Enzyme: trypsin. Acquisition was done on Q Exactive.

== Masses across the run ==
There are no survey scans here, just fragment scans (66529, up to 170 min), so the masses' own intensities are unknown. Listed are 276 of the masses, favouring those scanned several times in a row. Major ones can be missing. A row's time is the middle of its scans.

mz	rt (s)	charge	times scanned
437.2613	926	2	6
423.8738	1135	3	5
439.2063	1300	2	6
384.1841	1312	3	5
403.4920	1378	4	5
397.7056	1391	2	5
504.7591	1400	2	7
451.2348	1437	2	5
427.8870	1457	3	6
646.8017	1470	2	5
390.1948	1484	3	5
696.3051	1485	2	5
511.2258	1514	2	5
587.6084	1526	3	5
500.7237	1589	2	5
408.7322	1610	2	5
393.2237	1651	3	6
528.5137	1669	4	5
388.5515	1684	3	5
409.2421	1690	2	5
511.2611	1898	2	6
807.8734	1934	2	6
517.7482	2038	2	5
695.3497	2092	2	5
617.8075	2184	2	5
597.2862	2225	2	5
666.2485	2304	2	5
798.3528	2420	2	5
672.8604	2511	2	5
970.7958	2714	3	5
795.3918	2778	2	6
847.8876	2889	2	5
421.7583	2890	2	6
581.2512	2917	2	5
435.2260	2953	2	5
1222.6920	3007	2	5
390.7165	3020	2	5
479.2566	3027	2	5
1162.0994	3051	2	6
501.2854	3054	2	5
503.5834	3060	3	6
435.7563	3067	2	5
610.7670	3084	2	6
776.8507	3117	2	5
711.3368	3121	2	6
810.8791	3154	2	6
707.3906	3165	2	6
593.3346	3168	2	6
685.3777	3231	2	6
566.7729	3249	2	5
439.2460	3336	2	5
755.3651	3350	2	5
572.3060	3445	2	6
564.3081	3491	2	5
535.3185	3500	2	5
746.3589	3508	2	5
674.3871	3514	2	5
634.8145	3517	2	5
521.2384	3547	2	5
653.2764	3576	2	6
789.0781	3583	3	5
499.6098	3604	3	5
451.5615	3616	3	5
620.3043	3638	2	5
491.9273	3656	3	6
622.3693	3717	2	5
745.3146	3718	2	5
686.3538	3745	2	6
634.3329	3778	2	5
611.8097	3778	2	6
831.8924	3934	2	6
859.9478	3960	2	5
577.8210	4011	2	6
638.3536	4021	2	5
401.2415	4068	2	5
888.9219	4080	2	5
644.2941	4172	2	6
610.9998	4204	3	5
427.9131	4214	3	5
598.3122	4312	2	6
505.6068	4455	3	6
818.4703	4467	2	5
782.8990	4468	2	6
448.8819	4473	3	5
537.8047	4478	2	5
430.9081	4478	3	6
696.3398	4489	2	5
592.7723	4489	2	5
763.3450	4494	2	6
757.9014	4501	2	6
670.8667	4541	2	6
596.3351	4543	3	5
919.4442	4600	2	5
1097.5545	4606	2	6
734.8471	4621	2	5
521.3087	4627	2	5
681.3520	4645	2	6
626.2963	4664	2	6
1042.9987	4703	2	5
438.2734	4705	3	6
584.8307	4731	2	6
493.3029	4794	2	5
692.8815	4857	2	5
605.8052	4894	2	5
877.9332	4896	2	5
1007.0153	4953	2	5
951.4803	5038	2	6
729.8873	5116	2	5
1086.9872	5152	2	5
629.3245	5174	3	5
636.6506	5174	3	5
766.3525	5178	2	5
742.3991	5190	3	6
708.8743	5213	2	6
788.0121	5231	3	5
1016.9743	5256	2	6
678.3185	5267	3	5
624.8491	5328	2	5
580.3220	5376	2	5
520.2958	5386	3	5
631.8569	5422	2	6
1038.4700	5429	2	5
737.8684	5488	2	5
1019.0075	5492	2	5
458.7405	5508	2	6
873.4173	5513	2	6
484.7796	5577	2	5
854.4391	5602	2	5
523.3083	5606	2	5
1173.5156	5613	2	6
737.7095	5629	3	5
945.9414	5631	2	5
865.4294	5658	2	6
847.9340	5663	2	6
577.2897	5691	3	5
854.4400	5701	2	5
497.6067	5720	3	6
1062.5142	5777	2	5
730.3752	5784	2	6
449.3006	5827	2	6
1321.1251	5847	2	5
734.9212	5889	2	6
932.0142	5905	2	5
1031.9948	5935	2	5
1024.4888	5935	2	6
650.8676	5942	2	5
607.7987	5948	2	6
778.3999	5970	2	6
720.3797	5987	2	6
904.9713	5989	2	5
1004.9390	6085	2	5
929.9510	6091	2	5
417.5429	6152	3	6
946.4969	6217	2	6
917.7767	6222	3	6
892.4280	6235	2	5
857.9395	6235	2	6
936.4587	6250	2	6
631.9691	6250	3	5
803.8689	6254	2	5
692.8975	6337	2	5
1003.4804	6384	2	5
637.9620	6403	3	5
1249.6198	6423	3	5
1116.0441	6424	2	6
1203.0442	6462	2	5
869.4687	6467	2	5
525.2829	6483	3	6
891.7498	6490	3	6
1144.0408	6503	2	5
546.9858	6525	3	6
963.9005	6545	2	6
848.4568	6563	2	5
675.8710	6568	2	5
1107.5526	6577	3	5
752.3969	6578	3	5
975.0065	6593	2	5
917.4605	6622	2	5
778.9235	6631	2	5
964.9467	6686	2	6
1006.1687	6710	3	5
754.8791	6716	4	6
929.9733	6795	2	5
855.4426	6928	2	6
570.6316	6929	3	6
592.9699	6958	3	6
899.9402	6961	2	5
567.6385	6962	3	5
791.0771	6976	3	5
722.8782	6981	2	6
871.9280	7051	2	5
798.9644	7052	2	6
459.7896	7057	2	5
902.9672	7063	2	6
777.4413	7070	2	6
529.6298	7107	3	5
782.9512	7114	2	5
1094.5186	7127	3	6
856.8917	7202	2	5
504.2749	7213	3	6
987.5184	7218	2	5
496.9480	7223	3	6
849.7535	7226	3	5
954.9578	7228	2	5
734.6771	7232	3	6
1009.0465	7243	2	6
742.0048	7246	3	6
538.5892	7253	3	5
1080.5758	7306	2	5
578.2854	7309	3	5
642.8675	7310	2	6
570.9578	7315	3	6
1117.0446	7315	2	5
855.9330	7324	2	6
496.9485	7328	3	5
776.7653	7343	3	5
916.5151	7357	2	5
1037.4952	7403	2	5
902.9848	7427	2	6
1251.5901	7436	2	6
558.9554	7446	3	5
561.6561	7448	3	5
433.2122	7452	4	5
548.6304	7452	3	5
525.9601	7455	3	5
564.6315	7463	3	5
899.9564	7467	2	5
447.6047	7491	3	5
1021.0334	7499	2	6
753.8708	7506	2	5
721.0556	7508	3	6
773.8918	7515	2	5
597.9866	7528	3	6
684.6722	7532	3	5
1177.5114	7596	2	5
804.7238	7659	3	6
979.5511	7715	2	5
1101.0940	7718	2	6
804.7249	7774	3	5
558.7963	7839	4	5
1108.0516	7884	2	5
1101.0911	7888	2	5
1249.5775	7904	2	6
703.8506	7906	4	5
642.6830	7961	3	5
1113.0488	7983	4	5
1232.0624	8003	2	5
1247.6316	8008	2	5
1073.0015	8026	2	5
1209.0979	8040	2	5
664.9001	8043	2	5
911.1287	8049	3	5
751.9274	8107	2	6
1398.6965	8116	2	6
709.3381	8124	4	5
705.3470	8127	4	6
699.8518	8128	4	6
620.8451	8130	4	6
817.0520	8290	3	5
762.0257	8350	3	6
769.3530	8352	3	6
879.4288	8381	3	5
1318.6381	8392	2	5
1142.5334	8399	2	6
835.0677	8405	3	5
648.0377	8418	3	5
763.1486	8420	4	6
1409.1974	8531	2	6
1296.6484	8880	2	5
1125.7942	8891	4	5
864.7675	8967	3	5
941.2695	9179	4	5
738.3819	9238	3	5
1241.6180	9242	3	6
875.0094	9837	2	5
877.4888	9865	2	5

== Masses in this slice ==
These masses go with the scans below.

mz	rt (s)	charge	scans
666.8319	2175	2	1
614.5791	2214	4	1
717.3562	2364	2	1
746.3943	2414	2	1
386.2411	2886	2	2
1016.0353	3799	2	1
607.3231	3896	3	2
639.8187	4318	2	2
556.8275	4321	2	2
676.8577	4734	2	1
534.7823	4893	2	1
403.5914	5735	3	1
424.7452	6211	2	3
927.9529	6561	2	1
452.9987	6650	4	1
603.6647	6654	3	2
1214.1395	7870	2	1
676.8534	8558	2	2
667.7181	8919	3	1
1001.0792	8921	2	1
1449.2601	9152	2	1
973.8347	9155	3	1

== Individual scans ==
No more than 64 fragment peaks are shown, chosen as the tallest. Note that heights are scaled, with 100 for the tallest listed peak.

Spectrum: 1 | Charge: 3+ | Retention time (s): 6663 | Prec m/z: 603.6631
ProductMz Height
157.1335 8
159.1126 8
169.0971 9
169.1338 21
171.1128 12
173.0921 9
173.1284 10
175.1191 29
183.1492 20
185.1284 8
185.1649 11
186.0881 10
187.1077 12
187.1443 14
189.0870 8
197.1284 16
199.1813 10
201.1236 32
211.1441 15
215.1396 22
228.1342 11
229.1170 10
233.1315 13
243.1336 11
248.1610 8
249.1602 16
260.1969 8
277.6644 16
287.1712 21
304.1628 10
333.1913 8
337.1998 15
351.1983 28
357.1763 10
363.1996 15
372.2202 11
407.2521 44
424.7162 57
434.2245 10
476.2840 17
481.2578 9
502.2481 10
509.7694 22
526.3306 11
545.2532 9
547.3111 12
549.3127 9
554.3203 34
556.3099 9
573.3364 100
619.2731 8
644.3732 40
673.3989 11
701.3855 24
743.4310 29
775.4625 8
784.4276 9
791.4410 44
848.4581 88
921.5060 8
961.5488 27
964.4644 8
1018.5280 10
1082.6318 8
Rank 1: RLHFFM(ox)IGFAPLTSR
Probability: 0.99
Ions assigned: y1 = 175.12, y3 = 363.20, y4 = 476.28, y5 = 573.34, y5 2+ = 287.17, y6 = 644.37, y7 = 791.44, y8 = 848.46, y9 = 961.55, b3 = 407.25, b4 = 554.32, b4 2+ = 277.66, b5 = 701.39, b5 2+ = 351.20, b6 2+ = 424.72, b7 2+ = 481.26, b8 = 1018.53, b8 2+ = 509.77, y5-NH3 = 556.31, b6-CH4SO = 784.43, a5 = 673.40, int AP = 169.10, int IG = 171.11, int PL-CO = 183.15, int LT-CO = 187.14, int TS = 189.09, int LT-H2O = 197.13, int PL = 211.14, int LT = 215.14

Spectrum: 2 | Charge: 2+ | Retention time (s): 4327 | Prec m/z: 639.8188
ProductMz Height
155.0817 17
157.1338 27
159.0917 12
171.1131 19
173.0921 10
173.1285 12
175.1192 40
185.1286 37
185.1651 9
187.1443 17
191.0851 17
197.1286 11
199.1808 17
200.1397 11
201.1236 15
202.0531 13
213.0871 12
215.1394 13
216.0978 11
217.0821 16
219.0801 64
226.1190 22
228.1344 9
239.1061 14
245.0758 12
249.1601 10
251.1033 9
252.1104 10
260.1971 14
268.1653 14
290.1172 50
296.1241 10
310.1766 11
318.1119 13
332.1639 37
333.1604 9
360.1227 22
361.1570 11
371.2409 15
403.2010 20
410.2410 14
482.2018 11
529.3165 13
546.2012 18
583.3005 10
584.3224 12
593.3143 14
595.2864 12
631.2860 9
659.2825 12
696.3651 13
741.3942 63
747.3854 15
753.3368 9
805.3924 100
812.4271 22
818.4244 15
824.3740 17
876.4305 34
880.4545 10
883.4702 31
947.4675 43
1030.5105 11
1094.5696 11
Rank 1: LAM(ox)AAPDM(ox)WIK
Probability: 0.98
Ions assigned: y2 = 260.20, y4 = 593.31, y6 = 805.39, y7 = 876.43, y8 = 947.47, b2 = 185.13, b3 = 332.16, b4 = 403.20, y4-CH4SO = 529.32, y6-CH4SO = 741.39, y7-CH4SO = 812.43, y8-CH4SO = 883.47, y9-CH4SO = 1030.51, b3-CH4SO = 268.17, b5-CH4SO = 410.24, a2 = 157.13, int AM(ox)A = 290.12, int PDM(ox) = 360.12, int AM(ox)AA = 361.16, int PDM(ox)W = 546.20, int PDM(ox)WI = 659.28, imm W = 159.09

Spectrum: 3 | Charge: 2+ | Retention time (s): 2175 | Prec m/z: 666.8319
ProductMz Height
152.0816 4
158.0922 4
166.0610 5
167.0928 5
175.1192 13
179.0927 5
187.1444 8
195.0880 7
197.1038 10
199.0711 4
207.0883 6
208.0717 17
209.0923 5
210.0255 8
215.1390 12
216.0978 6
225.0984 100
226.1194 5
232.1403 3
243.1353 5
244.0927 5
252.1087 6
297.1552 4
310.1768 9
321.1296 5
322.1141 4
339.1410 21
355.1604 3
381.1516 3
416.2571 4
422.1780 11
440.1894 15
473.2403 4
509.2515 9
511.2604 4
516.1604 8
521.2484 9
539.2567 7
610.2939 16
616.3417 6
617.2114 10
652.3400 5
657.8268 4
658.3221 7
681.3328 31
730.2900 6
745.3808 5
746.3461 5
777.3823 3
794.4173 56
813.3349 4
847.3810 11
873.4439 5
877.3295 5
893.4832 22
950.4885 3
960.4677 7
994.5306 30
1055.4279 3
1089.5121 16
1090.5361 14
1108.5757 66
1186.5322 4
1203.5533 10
Rank 1: AH(ox)NTVLATGGYGR
Probability: 0.40
Next best: anything else (confidence 0.60)
Ions assigned: y1 = 175.12, y2 = 232.14, y5 = 509.25, y6 = 610.29, y7 = 681.33, y8 = 794.42, y9 = 893.48, y10 = 994.53, y11 = 1108.58, b2 = 225.10, b3 = 339.14, b4 = 440.19, b5 = 539.26, b6 = 652.34, y1-NH3 = 158.09, y8-NH3 = 777.38, b2-H2O = 207.09, b3-H2O = 321.13, b3-NH3 = 322.11, b4-H2O = 422.18, b5-H2O = 521.25, a2 = 197.10, a5 = 511.26, prec-H2O 2+ = 657.83, prec-NH3 2+ = 658.32, int NT = 216.10

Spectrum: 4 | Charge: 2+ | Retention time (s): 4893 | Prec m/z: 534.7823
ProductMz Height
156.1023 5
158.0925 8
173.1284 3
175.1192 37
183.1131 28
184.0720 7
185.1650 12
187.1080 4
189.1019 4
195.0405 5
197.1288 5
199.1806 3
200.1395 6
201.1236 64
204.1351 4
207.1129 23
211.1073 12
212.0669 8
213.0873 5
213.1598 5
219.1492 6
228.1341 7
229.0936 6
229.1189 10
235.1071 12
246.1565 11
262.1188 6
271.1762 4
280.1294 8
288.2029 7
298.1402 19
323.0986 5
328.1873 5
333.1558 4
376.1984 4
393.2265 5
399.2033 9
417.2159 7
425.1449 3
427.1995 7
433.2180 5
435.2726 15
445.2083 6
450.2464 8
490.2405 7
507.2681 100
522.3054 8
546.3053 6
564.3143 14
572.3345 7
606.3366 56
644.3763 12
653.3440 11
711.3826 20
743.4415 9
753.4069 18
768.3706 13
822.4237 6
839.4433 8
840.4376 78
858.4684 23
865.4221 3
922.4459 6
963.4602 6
Rank 1: DISFVGGFAR
Probability: 0.99
Ions assigned: y1 = 175.12, y2 = 246.16, y3 = 393.23, y4 = 450.25, y5 = 507.27, y6 = 606.34, y7 = 753.41, y8 = 840.44, b2 = 229.12, y1-NH3 = 158.09, y3-NH3 = 376.20, y4-NH3 = 433.22, y5-NH3 = 490.24, y8-H2O = 822.42, b2-H2O = 211.11, b3-H2O = 298.14, b4-H2O = 445.21, a2 = 201.12, int SF-CO = 207.11, int SF = 235.11, int GGF = 262.12, int GGFA = 333.16

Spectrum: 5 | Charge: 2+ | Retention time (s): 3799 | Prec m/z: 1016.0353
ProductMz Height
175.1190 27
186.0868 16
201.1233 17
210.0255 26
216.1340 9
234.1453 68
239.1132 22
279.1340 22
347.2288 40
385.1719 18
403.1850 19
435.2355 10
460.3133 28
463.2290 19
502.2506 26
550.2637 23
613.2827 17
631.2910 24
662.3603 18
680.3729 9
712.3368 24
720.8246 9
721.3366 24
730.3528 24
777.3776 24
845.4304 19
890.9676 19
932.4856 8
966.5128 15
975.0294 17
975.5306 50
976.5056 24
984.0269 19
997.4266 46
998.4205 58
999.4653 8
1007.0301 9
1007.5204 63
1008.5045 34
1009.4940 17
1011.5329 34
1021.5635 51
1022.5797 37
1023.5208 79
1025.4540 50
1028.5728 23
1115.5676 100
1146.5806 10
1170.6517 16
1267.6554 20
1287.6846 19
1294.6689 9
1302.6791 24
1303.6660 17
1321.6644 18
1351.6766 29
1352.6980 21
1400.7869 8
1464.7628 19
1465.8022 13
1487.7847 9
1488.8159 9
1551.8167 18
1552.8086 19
Rank 1: QITHSLGGGTGSGM(ox)GTLLISK
Probability: 0.90
Ions assigned: y2 = 234.15, y3 = 347.23, y4 = 460.31, y14 = 1294.67, y15 = 1351.68, y16 = 1464.76, y17 = 1551.82, b6 = 680.37, y2-H2O = 216.13, y15-CH4SO = 1287.68, b4-NH3 = 463.23, b5-NH3 = 550.26, b6-H2O = 662.36, b16-H2O 2+ = 720.82, prec-CH4SO 2+ = 984.03, prec-H2O 2+ = 1007.03, prec-NH3 2+ = 1007.52, y17 isotope = 1552.81

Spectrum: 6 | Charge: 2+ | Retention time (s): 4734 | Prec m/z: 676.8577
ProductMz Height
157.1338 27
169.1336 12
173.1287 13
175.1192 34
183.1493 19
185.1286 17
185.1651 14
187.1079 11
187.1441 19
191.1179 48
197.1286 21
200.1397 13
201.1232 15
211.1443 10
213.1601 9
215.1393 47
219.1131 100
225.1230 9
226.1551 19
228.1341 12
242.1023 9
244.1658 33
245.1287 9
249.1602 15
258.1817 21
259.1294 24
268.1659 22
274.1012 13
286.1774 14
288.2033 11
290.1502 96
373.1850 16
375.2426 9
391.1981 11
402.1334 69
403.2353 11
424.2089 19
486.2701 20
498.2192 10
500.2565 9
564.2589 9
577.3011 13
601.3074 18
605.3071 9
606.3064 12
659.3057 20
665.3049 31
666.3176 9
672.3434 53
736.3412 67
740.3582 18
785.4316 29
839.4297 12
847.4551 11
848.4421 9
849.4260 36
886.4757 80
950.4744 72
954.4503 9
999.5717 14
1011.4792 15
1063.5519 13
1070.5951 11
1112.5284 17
Rank 1: AFAITIATNM(ox)AGR
Probability: 0.99
Ions assigned: y1 = 175.12, y5 = 564.26, y6 = 665.30, y7 = 736.34, y8 = 849.43, y9 = 950.47, y10 = 1063.55, b2 = 219.11, b3 = 290.15, b4 = 403.24, y5-CH4SO = 500.26, y6-CH4SO = 601.31, y7-CH4SO = 672.34, y8-CH4SO = 785.43, y11-CH4SO = 1070.60, b5-H2O = 486.27, b9-NH3 = 886.48, a2 = 191.12, a4 = 375.24, int AI-CO = 157.13, int AI = 185.13, int IT-CO = 187.14, int IT-H2O = 197.13, int IT = 215.14, int AIT-H2O = 268.17, int AIT = 286.18

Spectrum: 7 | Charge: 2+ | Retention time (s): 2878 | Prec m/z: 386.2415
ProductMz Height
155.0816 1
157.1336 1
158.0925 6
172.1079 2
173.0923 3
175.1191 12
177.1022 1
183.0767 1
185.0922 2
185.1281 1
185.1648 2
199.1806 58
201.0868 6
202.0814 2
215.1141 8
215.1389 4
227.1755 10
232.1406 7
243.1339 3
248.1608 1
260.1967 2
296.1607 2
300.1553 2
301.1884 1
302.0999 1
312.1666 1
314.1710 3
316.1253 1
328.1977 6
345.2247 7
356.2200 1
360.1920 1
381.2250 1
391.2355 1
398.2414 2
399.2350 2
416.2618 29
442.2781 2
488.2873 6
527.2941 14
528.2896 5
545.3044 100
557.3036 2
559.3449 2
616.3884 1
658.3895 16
Rank 1: LLEALGR
Probability: 0.99
Ions assigned: y1 = 175.12, y2 = 232.14, y3 = 345.22, y4 = 416.26, y5 = 545.30, y6 = 658.39, b2 = 227.18, b3 = 356.22, y1-NH3 = 158.09, y2-NH3 = 215.11, y3-NH3 = 328.20, y4-NH3 = 399.24, y5-H2O = 527.29, a2 = 199.18, int AL-CO = 157.13, int EA-CO = 173.09, int EA-H2O = 183.08, int AL = 185.13, int EA = 201.09, int LE-CO = 215.14, int LE = 243.13, int LEA-H2O = 296.16, int LEA = 314.17

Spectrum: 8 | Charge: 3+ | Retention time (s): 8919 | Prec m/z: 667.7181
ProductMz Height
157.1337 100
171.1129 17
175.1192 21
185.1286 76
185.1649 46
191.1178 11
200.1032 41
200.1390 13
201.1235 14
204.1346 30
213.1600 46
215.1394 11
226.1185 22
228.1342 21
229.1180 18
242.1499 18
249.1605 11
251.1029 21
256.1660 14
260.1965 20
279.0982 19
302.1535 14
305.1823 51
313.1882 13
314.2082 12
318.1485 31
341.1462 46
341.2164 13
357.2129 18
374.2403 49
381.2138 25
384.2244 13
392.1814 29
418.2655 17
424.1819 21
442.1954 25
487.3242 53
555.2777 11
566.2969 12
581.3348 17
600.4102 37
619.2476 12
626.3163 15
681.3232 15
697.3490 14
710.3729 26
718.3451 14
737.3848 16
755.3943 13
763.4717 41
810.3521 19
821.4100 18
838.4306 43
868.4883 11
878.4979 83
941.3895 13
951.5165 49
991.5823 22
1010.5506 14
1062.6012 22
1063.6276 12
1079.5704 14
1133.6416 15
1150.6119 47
Rank 1: VLTPQDTLAAIDYLINLK
Probability: 0.99
Ions assigned: y2 = 260.20, y3 = 374.24, y4 = 487.32, y5 = 600.41, y6 = 763.47, y7 = 878.50, y8 = 991.58, b2 = 213.16, b3 = 314.21, b7 = 755.39, b10 = 1010.55, y3-NH3 = 357.21, b7-H2O = 737.38, a2 = 185.16, int LAA = 256.17, int PQD = 341.15, int LIN = 341.22, int IDY = 392.18, int TPQD = 442.20, int PQDTL = 555.28, int PQDTLA = 626.32

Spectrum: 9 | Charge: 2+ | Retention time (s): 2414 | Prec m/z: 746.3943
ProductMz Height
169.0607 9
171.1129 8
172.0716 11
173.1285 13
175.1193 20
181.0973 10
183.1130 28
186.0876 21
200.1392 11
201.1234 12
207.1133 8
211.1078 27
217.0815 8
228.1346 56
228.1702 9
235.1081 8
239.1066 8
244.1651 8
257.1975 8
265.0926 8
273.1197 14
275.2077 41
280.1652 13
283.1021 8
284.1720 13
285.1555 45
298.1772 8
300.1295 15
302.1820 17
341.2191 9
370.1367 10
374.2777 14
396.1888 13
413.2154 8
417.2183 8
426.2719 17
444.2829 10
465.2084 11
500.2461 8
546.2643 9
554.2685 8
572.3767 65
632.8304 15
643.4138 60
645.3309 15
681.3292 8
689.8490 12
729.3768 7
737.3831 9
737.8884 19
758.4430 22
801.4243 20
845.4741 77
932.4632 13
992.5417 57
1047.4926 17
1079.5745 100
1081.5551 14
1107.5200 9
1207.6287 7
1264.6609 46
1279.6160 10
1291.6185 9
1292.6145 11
Rank 1: LNGQSFSDAPTVKK
Probability: 0.99
Ions assigned: y2 = 275.21, y3 = 374.28, y5 = 572.38, y6 = 643.41, y7 = 758.44, y8 = 845.47, y9 = 992.54, y10 = 1079.57, y11 = 1207.63, y12 = 1264.66, y12 2+ = 632.83, y13 2+ = 689.85, b2 = 228.13, b3 = 285.16, b4 = 413.22, b5 = 500.25, y2-H2O = 257.20, b2-NH3 = 211.11, b4-NH3 = 396.19, a2 = 200.14, prec-H2O 2+ = 737.38, int NG = 172.07, int TV-CO = 173.13, int TV-H2O = 183.11, int GQ = 186.09, int TV = 201.12, int SF-CO = 207.11, int VK = 228.17, int SF = 235.11, int GQS = 273.12, int PTV-H2O = 280.17, int PTV = 298.18, int NGQ = 300.13, int PTVK = 426.27

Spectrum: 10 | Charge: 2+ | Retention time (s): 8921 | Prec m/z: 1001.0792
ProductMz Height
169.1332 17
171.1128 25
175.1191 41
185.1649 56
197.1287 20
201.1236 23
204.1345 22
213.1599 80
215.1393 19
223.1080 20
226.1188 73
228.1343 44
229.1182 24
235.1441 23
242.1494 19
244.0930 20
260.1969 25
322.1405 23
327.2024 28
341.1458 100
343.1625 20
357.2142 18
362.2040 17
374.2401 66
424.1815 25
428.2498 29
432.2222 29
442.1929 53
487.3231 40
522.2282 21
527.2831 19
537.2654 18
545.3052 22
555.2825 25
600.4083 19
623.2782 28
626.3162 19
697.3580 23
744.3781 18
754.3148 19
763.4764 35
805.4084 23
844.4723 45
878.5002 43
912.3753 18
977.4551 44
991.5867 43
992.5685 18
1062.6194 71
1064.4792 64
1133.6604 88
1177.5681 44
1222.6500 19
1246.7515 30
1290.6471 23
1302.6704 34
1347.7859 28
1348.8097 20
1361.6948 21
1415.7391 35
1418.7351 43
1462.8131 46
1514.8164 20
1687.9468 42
The same neutral mass as scan 8, in a different charge state and at about the same time. The peaks in common include scan 8's b2, y2, y3, y4, y5, y6, y7 and y8.
Rank 1: VLTPQDTLAAIDYLINLK
Probability: 0.99
Ions assigned: y2 = 260.20, y3 = 374.24, y4 = 487.32, y5 = 600.41, y6 = 763.48, y7 = 878.50, y8 = 991.59, y9 = 1062.62, y10 = 1133.66, y11 = 1246.75, y12 = 1347.79, y13 = 1462.81, y15 = 1687.95, y15 2+ = 844.47, b2 = 213.16, b14 = 1514.82, y3-NH3 = 357.21, a2 = 185.16, prec-NH3 2+ = 992.57, int PQD = 341.15, int TPQD = 442.19, int PQDTL = 555.28, int PQDTLA = 626.32

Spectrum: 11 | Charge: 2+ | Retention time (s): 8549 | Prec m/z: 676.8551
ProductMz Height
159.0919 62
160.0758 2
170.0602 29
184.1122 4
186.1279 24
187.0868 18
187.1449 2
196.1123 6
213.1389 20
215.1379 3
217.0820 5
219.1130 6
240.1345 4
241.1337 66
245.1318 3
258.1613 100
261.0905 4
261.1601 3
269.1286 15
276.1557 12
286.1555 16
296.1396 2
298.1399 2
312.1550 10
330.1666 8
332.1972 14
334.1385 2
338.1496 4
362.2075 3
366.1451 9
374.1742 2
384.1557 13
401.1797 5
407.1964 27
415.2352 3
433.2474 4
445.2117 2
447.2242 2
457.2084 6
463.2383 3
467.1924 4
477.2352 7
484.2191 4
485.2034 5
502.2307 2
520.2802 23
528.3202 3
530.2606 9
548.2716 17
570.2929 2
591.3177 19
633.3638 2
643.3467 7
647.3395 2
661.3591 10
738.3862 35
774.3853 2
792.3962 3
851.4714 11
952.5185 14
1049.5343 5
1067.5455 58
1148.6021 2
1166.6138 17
Rank 1: WVDTIFALMEK
Probability: 0.99
Ions assigned: y2 = 276.16, y3 = 407.20, y4 = 520.28, y5 = 591.32, y6 = 738.39, y7 = 851.47, y8 = 952.52, y9 = 1067.55, y10 = 1166.61, b2 = 286.16, b3 = 401.18, b4 = 502.23, y9-H2O = 1049.53, y10-H2O = 1148.60, b4-H2O = 484.22, a2 = 258.16, int TI-CO = 187.14, int TI = 215.14, int DT = 217.08, int FA = 219.11, int LM = 245.13, int ME = 261.09, int IF = 261.16, int DTI-H2O = 312.16, int DTI = 330.17, int IFA = 332.20, int TIF = 362.21, int LME = 374.17, int TIFA = 433.25, int ALME = 445.21, int FALM = 463.24, int DTIF = 477.24, imm W = 159.09

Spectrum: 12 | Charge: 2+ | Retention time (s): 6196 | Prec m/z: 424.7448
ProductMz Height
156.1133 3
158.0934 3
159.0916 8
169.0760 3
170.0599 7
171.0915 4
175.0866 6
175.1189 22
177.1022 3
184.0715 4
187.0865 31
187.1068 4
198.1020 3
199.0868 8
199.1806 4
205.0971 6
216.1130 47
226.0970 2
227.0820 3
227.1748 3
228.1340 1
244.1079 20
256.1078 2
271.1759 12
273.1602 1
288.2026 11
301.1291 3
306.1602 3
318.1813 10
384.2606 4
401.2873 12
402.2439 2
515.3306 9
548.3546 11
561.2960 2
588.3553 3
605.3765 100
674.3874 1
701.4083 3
Rank 1: none found

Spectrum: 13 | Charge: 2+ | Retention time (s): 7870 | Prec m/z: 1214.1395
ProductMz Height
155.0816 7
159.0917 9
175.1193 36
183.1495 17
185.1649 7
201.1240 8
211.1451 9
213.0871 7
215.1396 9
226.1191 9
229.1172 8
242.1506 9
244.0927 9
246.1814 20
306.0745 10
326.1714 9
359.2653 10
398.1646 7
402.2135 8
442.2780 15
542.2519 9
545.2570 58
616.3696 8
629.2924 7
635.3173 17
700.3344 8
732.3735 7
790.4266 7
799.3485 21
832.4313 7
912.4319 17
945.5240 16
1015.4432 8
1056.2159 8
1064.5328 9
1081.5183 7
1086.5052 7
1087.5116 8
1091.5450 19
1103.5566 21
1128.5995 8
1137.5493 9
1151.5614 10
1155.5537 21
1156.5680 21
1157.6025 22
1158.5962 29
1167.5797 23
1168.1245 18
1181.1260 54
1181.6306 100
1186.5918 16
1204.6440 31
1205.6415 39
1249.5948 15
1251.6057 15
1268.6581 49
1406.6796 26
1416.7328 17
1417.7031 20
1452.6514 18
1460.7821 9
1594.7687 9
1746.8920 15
Rank 1: M(ox)RLTQGAFSFLPDLTDEQIVK via the M+2 peak
Probability: 0.90
Ions assigned: y2 = 246.18, y3 = 359.27, y5 = 616.37, y7 = 832.43, y8 = 945.52, y10 = 1157.60, b10 = 1155.55, b11 = 1268.66, b10-H2O = 1137.55, b11-CH4SO = 1204.64, b11-NH3 = 1251.61, b13-CH4SO = 1416.73, b19-H2O 2+ = 1081.52, prec-CH4SO 2+ = 1181.13, y10 isotope = 1158.60, prec-CH4SO 2+ isotope = 1181.63, b11-CH4SO isotope = 1205.64

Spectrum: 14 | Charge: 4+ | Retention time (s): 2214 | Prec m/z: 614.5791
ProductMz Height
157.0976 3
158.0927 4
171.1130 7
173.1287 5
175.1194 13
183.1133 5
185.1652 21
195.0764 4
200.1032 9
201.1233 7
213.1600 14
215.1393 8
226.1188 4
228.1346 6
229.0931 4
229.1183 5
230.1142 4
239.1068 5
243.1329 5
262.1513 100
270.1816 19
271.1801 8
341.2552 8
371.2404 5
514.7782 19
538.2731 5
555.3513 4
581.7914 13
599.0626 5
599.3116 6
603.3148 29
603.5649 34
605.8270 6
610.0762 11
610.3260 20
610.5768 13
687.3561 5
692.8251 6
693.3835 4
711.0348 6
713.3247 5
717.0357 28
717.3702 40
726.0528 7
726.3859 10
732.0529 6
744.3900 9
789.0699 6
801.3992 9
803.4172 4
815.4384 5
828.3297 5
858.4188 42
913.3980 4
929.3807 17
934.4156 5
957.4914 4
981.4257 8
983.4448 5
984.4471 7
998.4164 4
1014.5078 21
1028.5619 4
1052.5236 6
Rank 1: QEISSSPC(cam)VIKVIGVGGGGGNAVNR
Probability: 0.90
Ions assigned: y1 = 175.12, y7 = 687.36, y9 = 801.40, y10 = 858.42, y11 = 957.49, y12 = 1014.51, y1-NH3 = 158.09, a2 = 230.11, prec-H2O 4+ = 610.08, prec-H2O 4+ isotope = 610.33, prec-H2O 4+ 2nd isotope = 610.58

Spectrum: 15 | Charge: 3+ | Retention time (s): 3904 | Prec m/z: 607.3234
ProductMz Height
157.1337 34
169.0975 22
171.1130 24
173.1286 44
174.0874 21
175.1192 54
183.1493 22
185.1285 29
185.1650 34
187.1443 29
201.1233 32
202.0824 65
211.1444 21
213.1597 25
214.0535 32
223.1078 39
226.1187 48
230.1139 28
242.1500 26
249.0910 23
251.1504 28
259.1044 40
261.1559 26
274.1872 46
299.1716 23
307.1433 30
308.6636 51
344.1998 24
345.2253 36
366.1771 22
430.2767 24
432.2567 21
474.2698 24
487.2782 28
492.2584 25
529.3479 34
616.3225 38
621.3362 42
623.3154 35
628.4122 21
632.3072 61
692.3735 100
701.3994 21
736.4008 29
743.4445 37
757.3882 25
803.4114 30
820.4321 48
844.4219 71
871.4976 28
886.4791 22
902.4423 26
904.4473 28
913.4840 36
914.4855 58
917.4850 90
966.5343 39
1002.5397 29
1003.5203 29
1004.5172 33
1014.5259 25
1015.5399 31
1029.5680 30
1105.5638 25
Rank 1: HLVHEVTSPQAFEGLR
Probability: 0.99
Ions assigned: y1 = 175.12, y3 = 345.23, y4 = 474.27, y5 = 621.34, y6 = 692.37, y7 = 820.43, y8 = 917.49, y9 = 1004.52, y10 = 1105.56, b2 = 251.15, b4 = 487.28, b5 = 616.32, b5 2+ = 308.66, y7-NH3 = 803.41, int VHE = 366.18

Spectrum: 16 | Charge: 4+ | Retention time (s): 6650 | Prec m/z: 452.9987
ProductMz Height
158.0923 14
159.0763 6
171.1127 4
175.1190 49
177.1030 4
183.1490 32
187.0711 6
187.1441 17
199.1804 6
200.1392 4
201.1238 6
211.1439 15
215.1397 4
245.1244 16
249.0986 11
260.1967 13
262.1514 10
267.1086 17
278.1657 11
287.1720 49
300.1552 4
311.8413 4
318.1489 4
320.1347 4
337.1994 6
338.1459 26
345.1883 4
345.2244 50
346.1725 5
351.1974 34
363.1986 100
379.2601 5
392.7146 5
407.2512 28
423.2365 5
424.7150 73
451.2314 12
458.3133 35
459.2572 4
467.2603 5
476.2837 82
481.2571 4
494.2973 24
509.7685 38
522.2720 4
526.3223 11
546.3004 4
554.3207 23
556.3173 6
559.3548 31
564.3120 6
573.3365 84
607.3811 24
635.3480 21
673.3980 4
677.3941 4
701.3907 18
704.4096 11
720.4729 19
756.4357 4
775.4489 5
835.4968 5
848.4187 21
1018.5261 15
The same neutral mass as scan 1, in a different charge state and at about the same time. The peaks in common include scan 1's b7 2+, b8, b8 2+, y1, y3, y4, y5 and y5 2+.
Rank 1: RLHFFM(ox)IGFAPLTSR
Probability: 0.99
Ions assigned: y1 = 175.12, y2 = 262.15, y3 = 363.20, y4 = 476.28, y5 = 573.34, y5 2+ = 287.17, b3 = 407.25, b4 = 554.32, b5 = 701.39, b5 2+ = 351.20, b6 = 848.42, b6 2+ = 424.72, b7 2+ = 481.26, b8 = 1018.53, b8 2+ = 509.77, y1-NH3 = 158.09, y2-NH3 = 245.12, y3-H2O = 345.19, y3-NH3 = 346.17, y4-NH3 = 459.26, y5-H2O 2+ = 278.17, a3 = 379.26, a4 = 526.32, a5 = 673.40, int IG = 171.11, int PL-CO = 183.15, int LT-CO = 187.14, int PL = 211.14, int LT = 215.14, int M(ox)IG = 318.15

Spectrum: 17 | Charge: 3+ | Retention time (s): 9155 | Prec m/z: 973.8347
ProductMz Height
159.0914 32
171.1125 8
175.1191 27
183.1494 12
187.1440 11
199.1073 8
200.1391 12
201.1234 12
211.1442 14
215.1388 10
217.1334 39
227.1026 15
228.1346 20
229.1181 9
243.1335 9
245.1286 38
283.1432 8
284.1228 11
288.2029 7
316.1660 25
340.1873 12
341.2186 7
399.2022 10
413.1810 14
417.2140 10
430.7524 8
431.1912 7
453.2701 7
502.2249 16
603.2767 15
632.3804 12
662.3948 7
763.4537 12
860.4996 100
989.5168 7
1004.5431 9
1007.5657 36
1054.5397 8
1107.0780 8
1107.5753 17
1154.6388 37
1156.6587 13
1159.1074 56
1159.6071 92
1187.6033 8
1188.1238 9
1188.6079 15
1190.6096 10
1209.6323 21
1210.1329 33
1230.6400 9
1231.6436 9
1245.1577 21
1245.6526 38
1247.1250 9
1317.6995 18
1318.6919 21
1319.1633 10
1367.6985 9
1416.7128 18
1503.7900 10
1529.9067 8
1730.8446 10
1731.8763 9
Rank 1: ADPFATPLEILPEWYFFPTFNLLR plus a sodium ion in place of a proton (+21.982 Da), site not determined
Probability: 0.90
Ions assigned: y1 = 175.12, y2 = 288.20, y5 = 662.39, y6 = 763.45, y7 = 860.50, y7 2+ = 430.75, y8 = 1007.57, y9 = 1154.64, y10 = 1317.70, y11 = 1503.79, y18 2+ = 1159.11, y19 2+ = 1209.63, y20 2+ = 1245.16, y21 2+ = 1318.69, b3 = 284.12, b4 = 431.19, b5 = 502.22, b6 = 603.28, b11 = 1190.61, b13 = 1416.71, b4-H2O = 413.18, int TP-CO = 171.11, int PL-CO = 183.15, int TP = 199.11, int NL-CO = 200.14, int PL = 211.14, int PF-CO = 217.13, int PE = 227.10, int NL = 228.13, int PF = 245.13, int PFA = 316.17, int LPE = 340.19, int NLL = 341.22, int PFAT = 417.21, int ILPE = 453.27, imm W = 159.09, y18 2+ isotope = 1159.61, y19 2+ isotope = 1210.13, y20 2+ isotope = 1245.65

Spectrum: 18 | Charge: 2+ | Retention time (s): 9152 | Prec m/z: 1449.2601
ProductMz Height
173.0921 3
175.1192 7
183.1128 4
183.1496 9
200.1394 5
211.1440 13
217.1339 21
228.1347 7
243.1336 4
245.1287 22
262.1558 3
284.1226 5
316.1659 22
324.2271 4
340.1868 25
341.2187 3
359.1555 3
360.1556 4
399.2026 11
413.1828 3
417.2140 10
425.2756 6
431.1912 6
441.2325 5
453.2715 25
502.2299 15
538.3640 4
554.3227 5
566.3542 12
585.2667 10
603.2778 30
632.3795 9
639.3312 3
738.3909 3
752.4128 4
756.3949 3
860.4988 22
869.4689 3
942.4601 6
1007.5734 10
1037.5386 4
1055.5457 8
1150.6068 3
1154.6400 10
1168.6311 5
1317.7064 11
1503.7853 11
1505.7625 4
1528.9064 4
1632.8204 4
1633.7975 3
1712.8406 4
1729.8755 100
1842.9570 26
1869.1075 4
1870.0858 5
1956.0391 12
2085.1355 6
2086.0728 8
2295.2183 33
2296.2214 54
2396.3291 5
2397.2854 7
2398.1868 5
Relative to scan 17, this peptide measures about 21.98 Da lighter. The peaks in common include that scan's b5, b6, y1, y7, y8, y9, y10 and y11. Moved by the same mass: scan 17's b11 to 1168.63.
Rank 1: ADPFATPLEILPEWYFFPTFNLLR
Probability: 0.99
Ions assigned: y1 = 175.12, y7 = 860.50, y8 = 1007.57, y9 = 1154.64, y10 = 1317.71, y11 = 1503.79, y12 = 1632.82, y13 = 1729.88, y14 = 1842.96, y15 = 1956.04, y18 = 2295.22, b3 = 284.12, b4 = 431.19, b5 = 502.23, b6 = 603.28, b9 = 942.46, b10 = 1055.55, b11 = 1168.63, y13-NH3 = 1712.84, b4-H2O = 413.18, b6-H2O = 585.27, b10-H2O = 1037.54, b11-H2O = 1150.61, int AT = 173.09, int PL-CO = 183.15, int NL-CO = 200.14, int PL = 211.14, int PF-CO = 217.13, int NL = 228.13, int LE = 243.13, int PF = 245.13, int PFA = 316.17, int ILP = 324.23, int PLE = 340.19, int NLL = 341.22, int DPF = 360.16, int PFAT = 417.21, int TPLE = 441.23, int PLEI = 453.27, int PLEIL = 566.35, y18 isotope = 2296.22

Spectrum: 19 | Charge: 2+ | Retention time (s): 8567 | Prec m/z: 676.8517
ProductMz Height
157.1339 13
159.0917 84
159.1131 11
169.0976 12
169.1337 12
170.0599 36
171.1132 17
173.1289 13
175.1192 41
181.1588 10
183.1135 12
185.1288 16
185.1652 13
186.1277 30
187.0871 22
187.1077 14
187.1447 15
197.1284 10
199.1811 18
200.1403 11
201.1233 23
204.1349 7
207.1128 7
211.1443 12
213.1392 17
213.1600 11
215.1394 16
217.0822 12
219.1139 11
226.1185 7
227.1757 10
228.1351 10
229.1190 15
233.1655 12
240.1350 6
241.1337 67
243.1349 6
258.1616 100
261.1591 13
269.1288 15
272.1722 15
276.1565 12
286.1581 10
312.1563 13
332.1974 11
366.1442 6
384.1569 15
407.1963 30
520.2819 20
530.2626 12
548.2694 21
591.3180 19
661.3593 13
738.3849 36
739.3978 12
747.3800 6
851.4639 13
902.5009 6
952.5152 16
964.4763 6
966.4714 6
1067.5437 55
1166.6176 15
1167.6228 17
Same precursor as scan 11 and at about the same time. The peaks in common include that scan's y3, y4, y5, y6, y7, y8, y9 and y10.
Rank 1: WVDTIFALMEK
Probability: 0.99
Ions assigned: y2 = 276.16, y3 = 407.20, y4 = 520.28, y5 = 591.32, y6 = 738.38, y7 = 851.46, y8 = 952.52, y9 = 1067.54, y10 = 1166.62, b2 = 286.16, a2 = 258.16, int IFA = 332.20, imm W = 159.09, y10 isotope = 1167.62

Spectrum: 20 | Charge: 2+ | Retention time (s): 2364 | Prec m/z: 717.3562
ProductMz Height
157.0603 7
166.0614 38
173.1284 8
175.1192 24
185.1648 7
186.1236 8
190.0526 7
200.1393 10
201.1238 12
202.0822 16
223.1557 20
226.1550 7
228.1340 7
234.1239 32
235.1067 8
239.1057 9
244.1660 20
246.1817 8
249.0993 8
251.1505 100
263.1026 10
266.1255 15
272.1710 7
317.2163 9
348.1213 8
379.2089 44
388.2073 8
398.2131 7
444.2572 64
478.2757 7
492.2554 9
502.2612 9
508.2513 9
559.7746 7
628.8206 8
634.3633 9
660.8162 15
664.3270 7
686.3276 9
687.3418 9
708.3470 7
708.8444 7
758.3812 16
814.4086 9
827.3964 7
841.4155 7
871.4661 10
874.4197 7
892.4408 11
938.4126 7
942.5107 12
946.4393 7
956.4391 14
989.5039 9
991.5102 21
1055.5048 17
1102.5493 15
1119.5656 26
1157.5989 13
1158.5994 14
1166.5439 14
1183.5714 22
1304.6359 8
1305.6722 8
Rank 1: IHQVEYAM(ox)EAVK
Probability: 0.99
Ions assigned: y2 = 246.18, y3 = 317.22, y6 = 664.33, y7 = 827.40, y8 = 956.44, y9 = 1055.50, y10 = 1183.57, y11 2+ = 660.82, b2 = 251.15, b3 = 379.21, b4 = 478.28, b7 = 841.42, y8-CH4SO = 892.44, y9-CH4SO = 991.51, y10-CH4SO = 1119.57, y10-NH3 = 1166.54, y11-CH4SO 2+ = 628.82, a2 = 223.16, prec-H2O 2+ = 708.35, prec-NH3 2+ = 708.84, int AM(ox)E = 348.12

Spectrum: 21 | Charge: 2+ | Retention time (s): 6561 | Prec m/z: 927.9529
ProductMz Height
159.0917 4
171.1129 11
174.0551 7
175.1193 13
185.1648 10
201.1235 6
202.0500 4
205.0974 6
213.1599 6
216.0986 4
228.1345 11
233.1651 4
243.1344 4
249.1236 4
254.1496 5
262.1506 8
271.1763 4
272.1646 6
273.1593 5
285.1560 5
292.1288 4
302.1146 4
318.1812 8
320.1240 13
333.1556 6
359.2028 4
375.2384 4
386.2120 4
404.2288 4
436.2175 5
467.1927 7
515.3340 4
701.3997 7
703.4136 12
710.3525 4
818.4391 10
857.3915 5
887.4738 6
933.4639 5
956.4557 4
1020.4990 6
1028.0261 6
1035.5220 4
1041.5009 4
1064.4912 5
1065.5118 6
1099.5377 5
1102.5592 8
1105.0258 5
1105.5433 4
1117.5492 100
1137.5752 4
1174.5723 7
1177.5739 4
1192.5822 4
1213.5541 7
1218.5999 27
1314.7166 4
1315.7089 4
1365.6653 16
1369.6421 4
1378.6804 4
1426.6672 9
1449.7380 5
Rank 1: GLTW(diox)FTPSDDQSLISR
Probability: 0.90
Ions assigned: y1 = 175.12, y2 = 262.15, y3 = 375.24, y6 = 703.41, y7 = 818.44, y8 = 933.46, y9 = 1020.50, y10 = 1117.55, y11 = 1218.60, y12 = 1365.67, b2 = 171.11, b3 = 272.16, y10-H2O = 1099.54, b3-H2O = 254.15, int SL = 201.12, int QS = 216.10, int FT = 249.12, int TW(diox)-CO = 292.13, int TW(diox)-H2O = 302.11, int TW(diox) = 320.12, int TW(diox)F = 467.19, imm W = 159.09

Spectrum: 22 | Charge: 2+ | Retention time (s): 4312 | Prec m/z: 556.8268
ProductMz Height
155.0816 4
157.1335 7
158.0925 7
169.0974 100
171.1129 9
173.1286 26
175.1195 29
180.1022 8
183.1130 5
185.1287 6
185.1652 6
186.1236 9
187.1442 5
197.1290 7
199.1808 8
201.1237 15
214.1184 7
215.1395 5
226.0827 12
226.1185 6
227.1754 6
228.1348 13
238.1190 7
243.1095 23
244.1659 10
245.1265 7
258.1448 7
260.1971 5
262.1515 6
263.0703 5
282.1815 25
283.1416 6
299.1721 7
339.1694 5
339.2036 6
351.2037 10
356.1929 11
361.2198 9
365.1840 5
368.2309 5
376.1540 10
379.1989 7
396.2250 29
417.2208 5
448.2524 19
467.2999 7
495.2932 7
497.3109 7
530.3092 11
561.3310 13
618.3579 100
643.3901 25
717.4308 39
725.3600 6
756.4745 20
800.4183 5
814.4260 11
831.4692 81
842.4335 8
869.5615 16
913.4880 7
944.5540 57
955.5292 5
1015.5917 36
Rank 1: PAINVGISVSR
Probability: 0.75
Next best: PALNVGLSVSR (confidence 0.20)
Ions assigned, assuming the first: y1 = 175.12, y2 = 262.15, y3 = 361.22, y4 = 448.25, y5 = 561.33, y6 = 618.36, y7 = 717.43, y8 = 831.47, y9 = 944.55, y10 = 1015.59, b2 = 169.10, b3 = 282.18, b4 = 396.23, b5 = 495.29, y1-NH3 = 158.09, y2-NH3 = 245.13, b4-NH3 = 379.20, a4 = 368.23, a5 = 467.30, int AI-CO = 157.13, int GI = 171.11, int IS-CO = 173.13, int IS-H2O = 183.11, int AI = 185.13, int NV-CO = 186.12, int IS = 201.12, int NV = 214.12, int IN = 228.13, int GIS = 258.14, int AIN = 299.17

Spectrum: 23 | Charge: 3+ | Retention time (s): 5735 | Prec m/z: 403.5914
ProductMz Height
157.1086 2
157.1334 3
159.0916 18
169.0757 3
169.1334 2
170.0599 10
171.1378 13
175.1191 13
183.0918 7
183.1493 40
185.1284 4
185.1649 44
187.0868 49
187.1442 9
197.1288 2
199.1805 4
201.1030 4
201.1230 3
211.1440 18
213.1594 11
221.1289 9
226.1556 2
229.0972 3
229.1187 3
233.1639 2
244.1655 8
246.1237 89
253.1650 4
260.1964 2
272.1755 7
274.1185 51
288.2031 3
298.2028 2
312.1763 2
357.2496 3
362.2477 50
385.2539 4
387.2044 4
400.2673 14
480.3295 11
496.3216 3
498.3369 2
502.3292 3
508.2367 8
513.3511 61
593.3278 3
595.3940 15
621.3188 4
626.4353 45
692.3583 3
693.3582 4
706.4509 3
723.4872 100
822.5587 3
Rank 1: SWIVPLIRPK
Probability: 0.99
Ions assigned: y2 = 244.17, y3 = 400.27, y4 = 513.35, y5 = 626.44, y6 = 723.49, y6 2+ = 362.25, y7 = 822.56, b2 = 274.12, b3 = 387.20, y2-H2O = 226.16, y4-NH3 = 496.32, a2 = 246.12, int VP-CO = 169.13, int PL-CO = 183.15, int IV-CO = 185.16, int VP = 197.13, int PL = 211.14, int IV = 213.16, int PLIR = 480.33, imm W = 159.09

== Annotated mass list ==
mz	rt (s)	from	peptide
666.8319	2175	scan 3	AH(ox)NTVLATGGYGR (only a guess)
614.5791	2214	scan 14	QEISSSPC(cam)VIKVIGVGGGGGNAVNR
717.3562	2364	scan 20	IHQVEYAM(ox)EAVK
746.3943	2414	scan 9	LNGQSFSDAPTVKK
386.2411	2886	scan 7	LLEALGR
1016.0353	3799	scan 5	QITHSLGGGTGSGM(ox)GTLLISK
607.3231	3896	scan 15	HLVHEVTSPQAFEGLR
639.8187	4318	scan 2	LAM(ox)AAPDM(ox)WIK
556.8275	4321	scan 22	PAINVGISVSR (I or L uncertain)
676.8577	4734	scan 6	AFAITIATNM(ox)AGR
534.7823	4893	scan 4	DISFVGGFAR
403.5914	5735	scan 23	SWIVPLIRPK
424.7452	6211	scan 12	unassigned
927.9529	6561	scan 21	GLTW(diox)FTPSDDQSLISR
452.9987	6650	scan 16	RLHFFM(ox)IGFAPLTSR
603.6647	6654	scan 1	RLHFFM(ox)IGFAPLTSR
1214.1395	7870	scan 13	M(ox)RLTQGAFSFLPDLTDEQIVK via the M+2 peak
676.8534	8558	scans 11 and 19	WVDTIFALMEK
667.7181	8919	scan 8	VLTPQDTLAAIDYLINLK
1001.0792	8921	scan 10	VLTPQDTLAAIDYLINLK
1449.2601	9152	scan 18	ADPFATPLEILPEWYFFPTFNLLR
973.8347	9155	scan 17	ADPFATPLEILPEWYFFPTFNLLR, carrying a sodium ion in place of a proton (+21.982 Da) at an undetermined site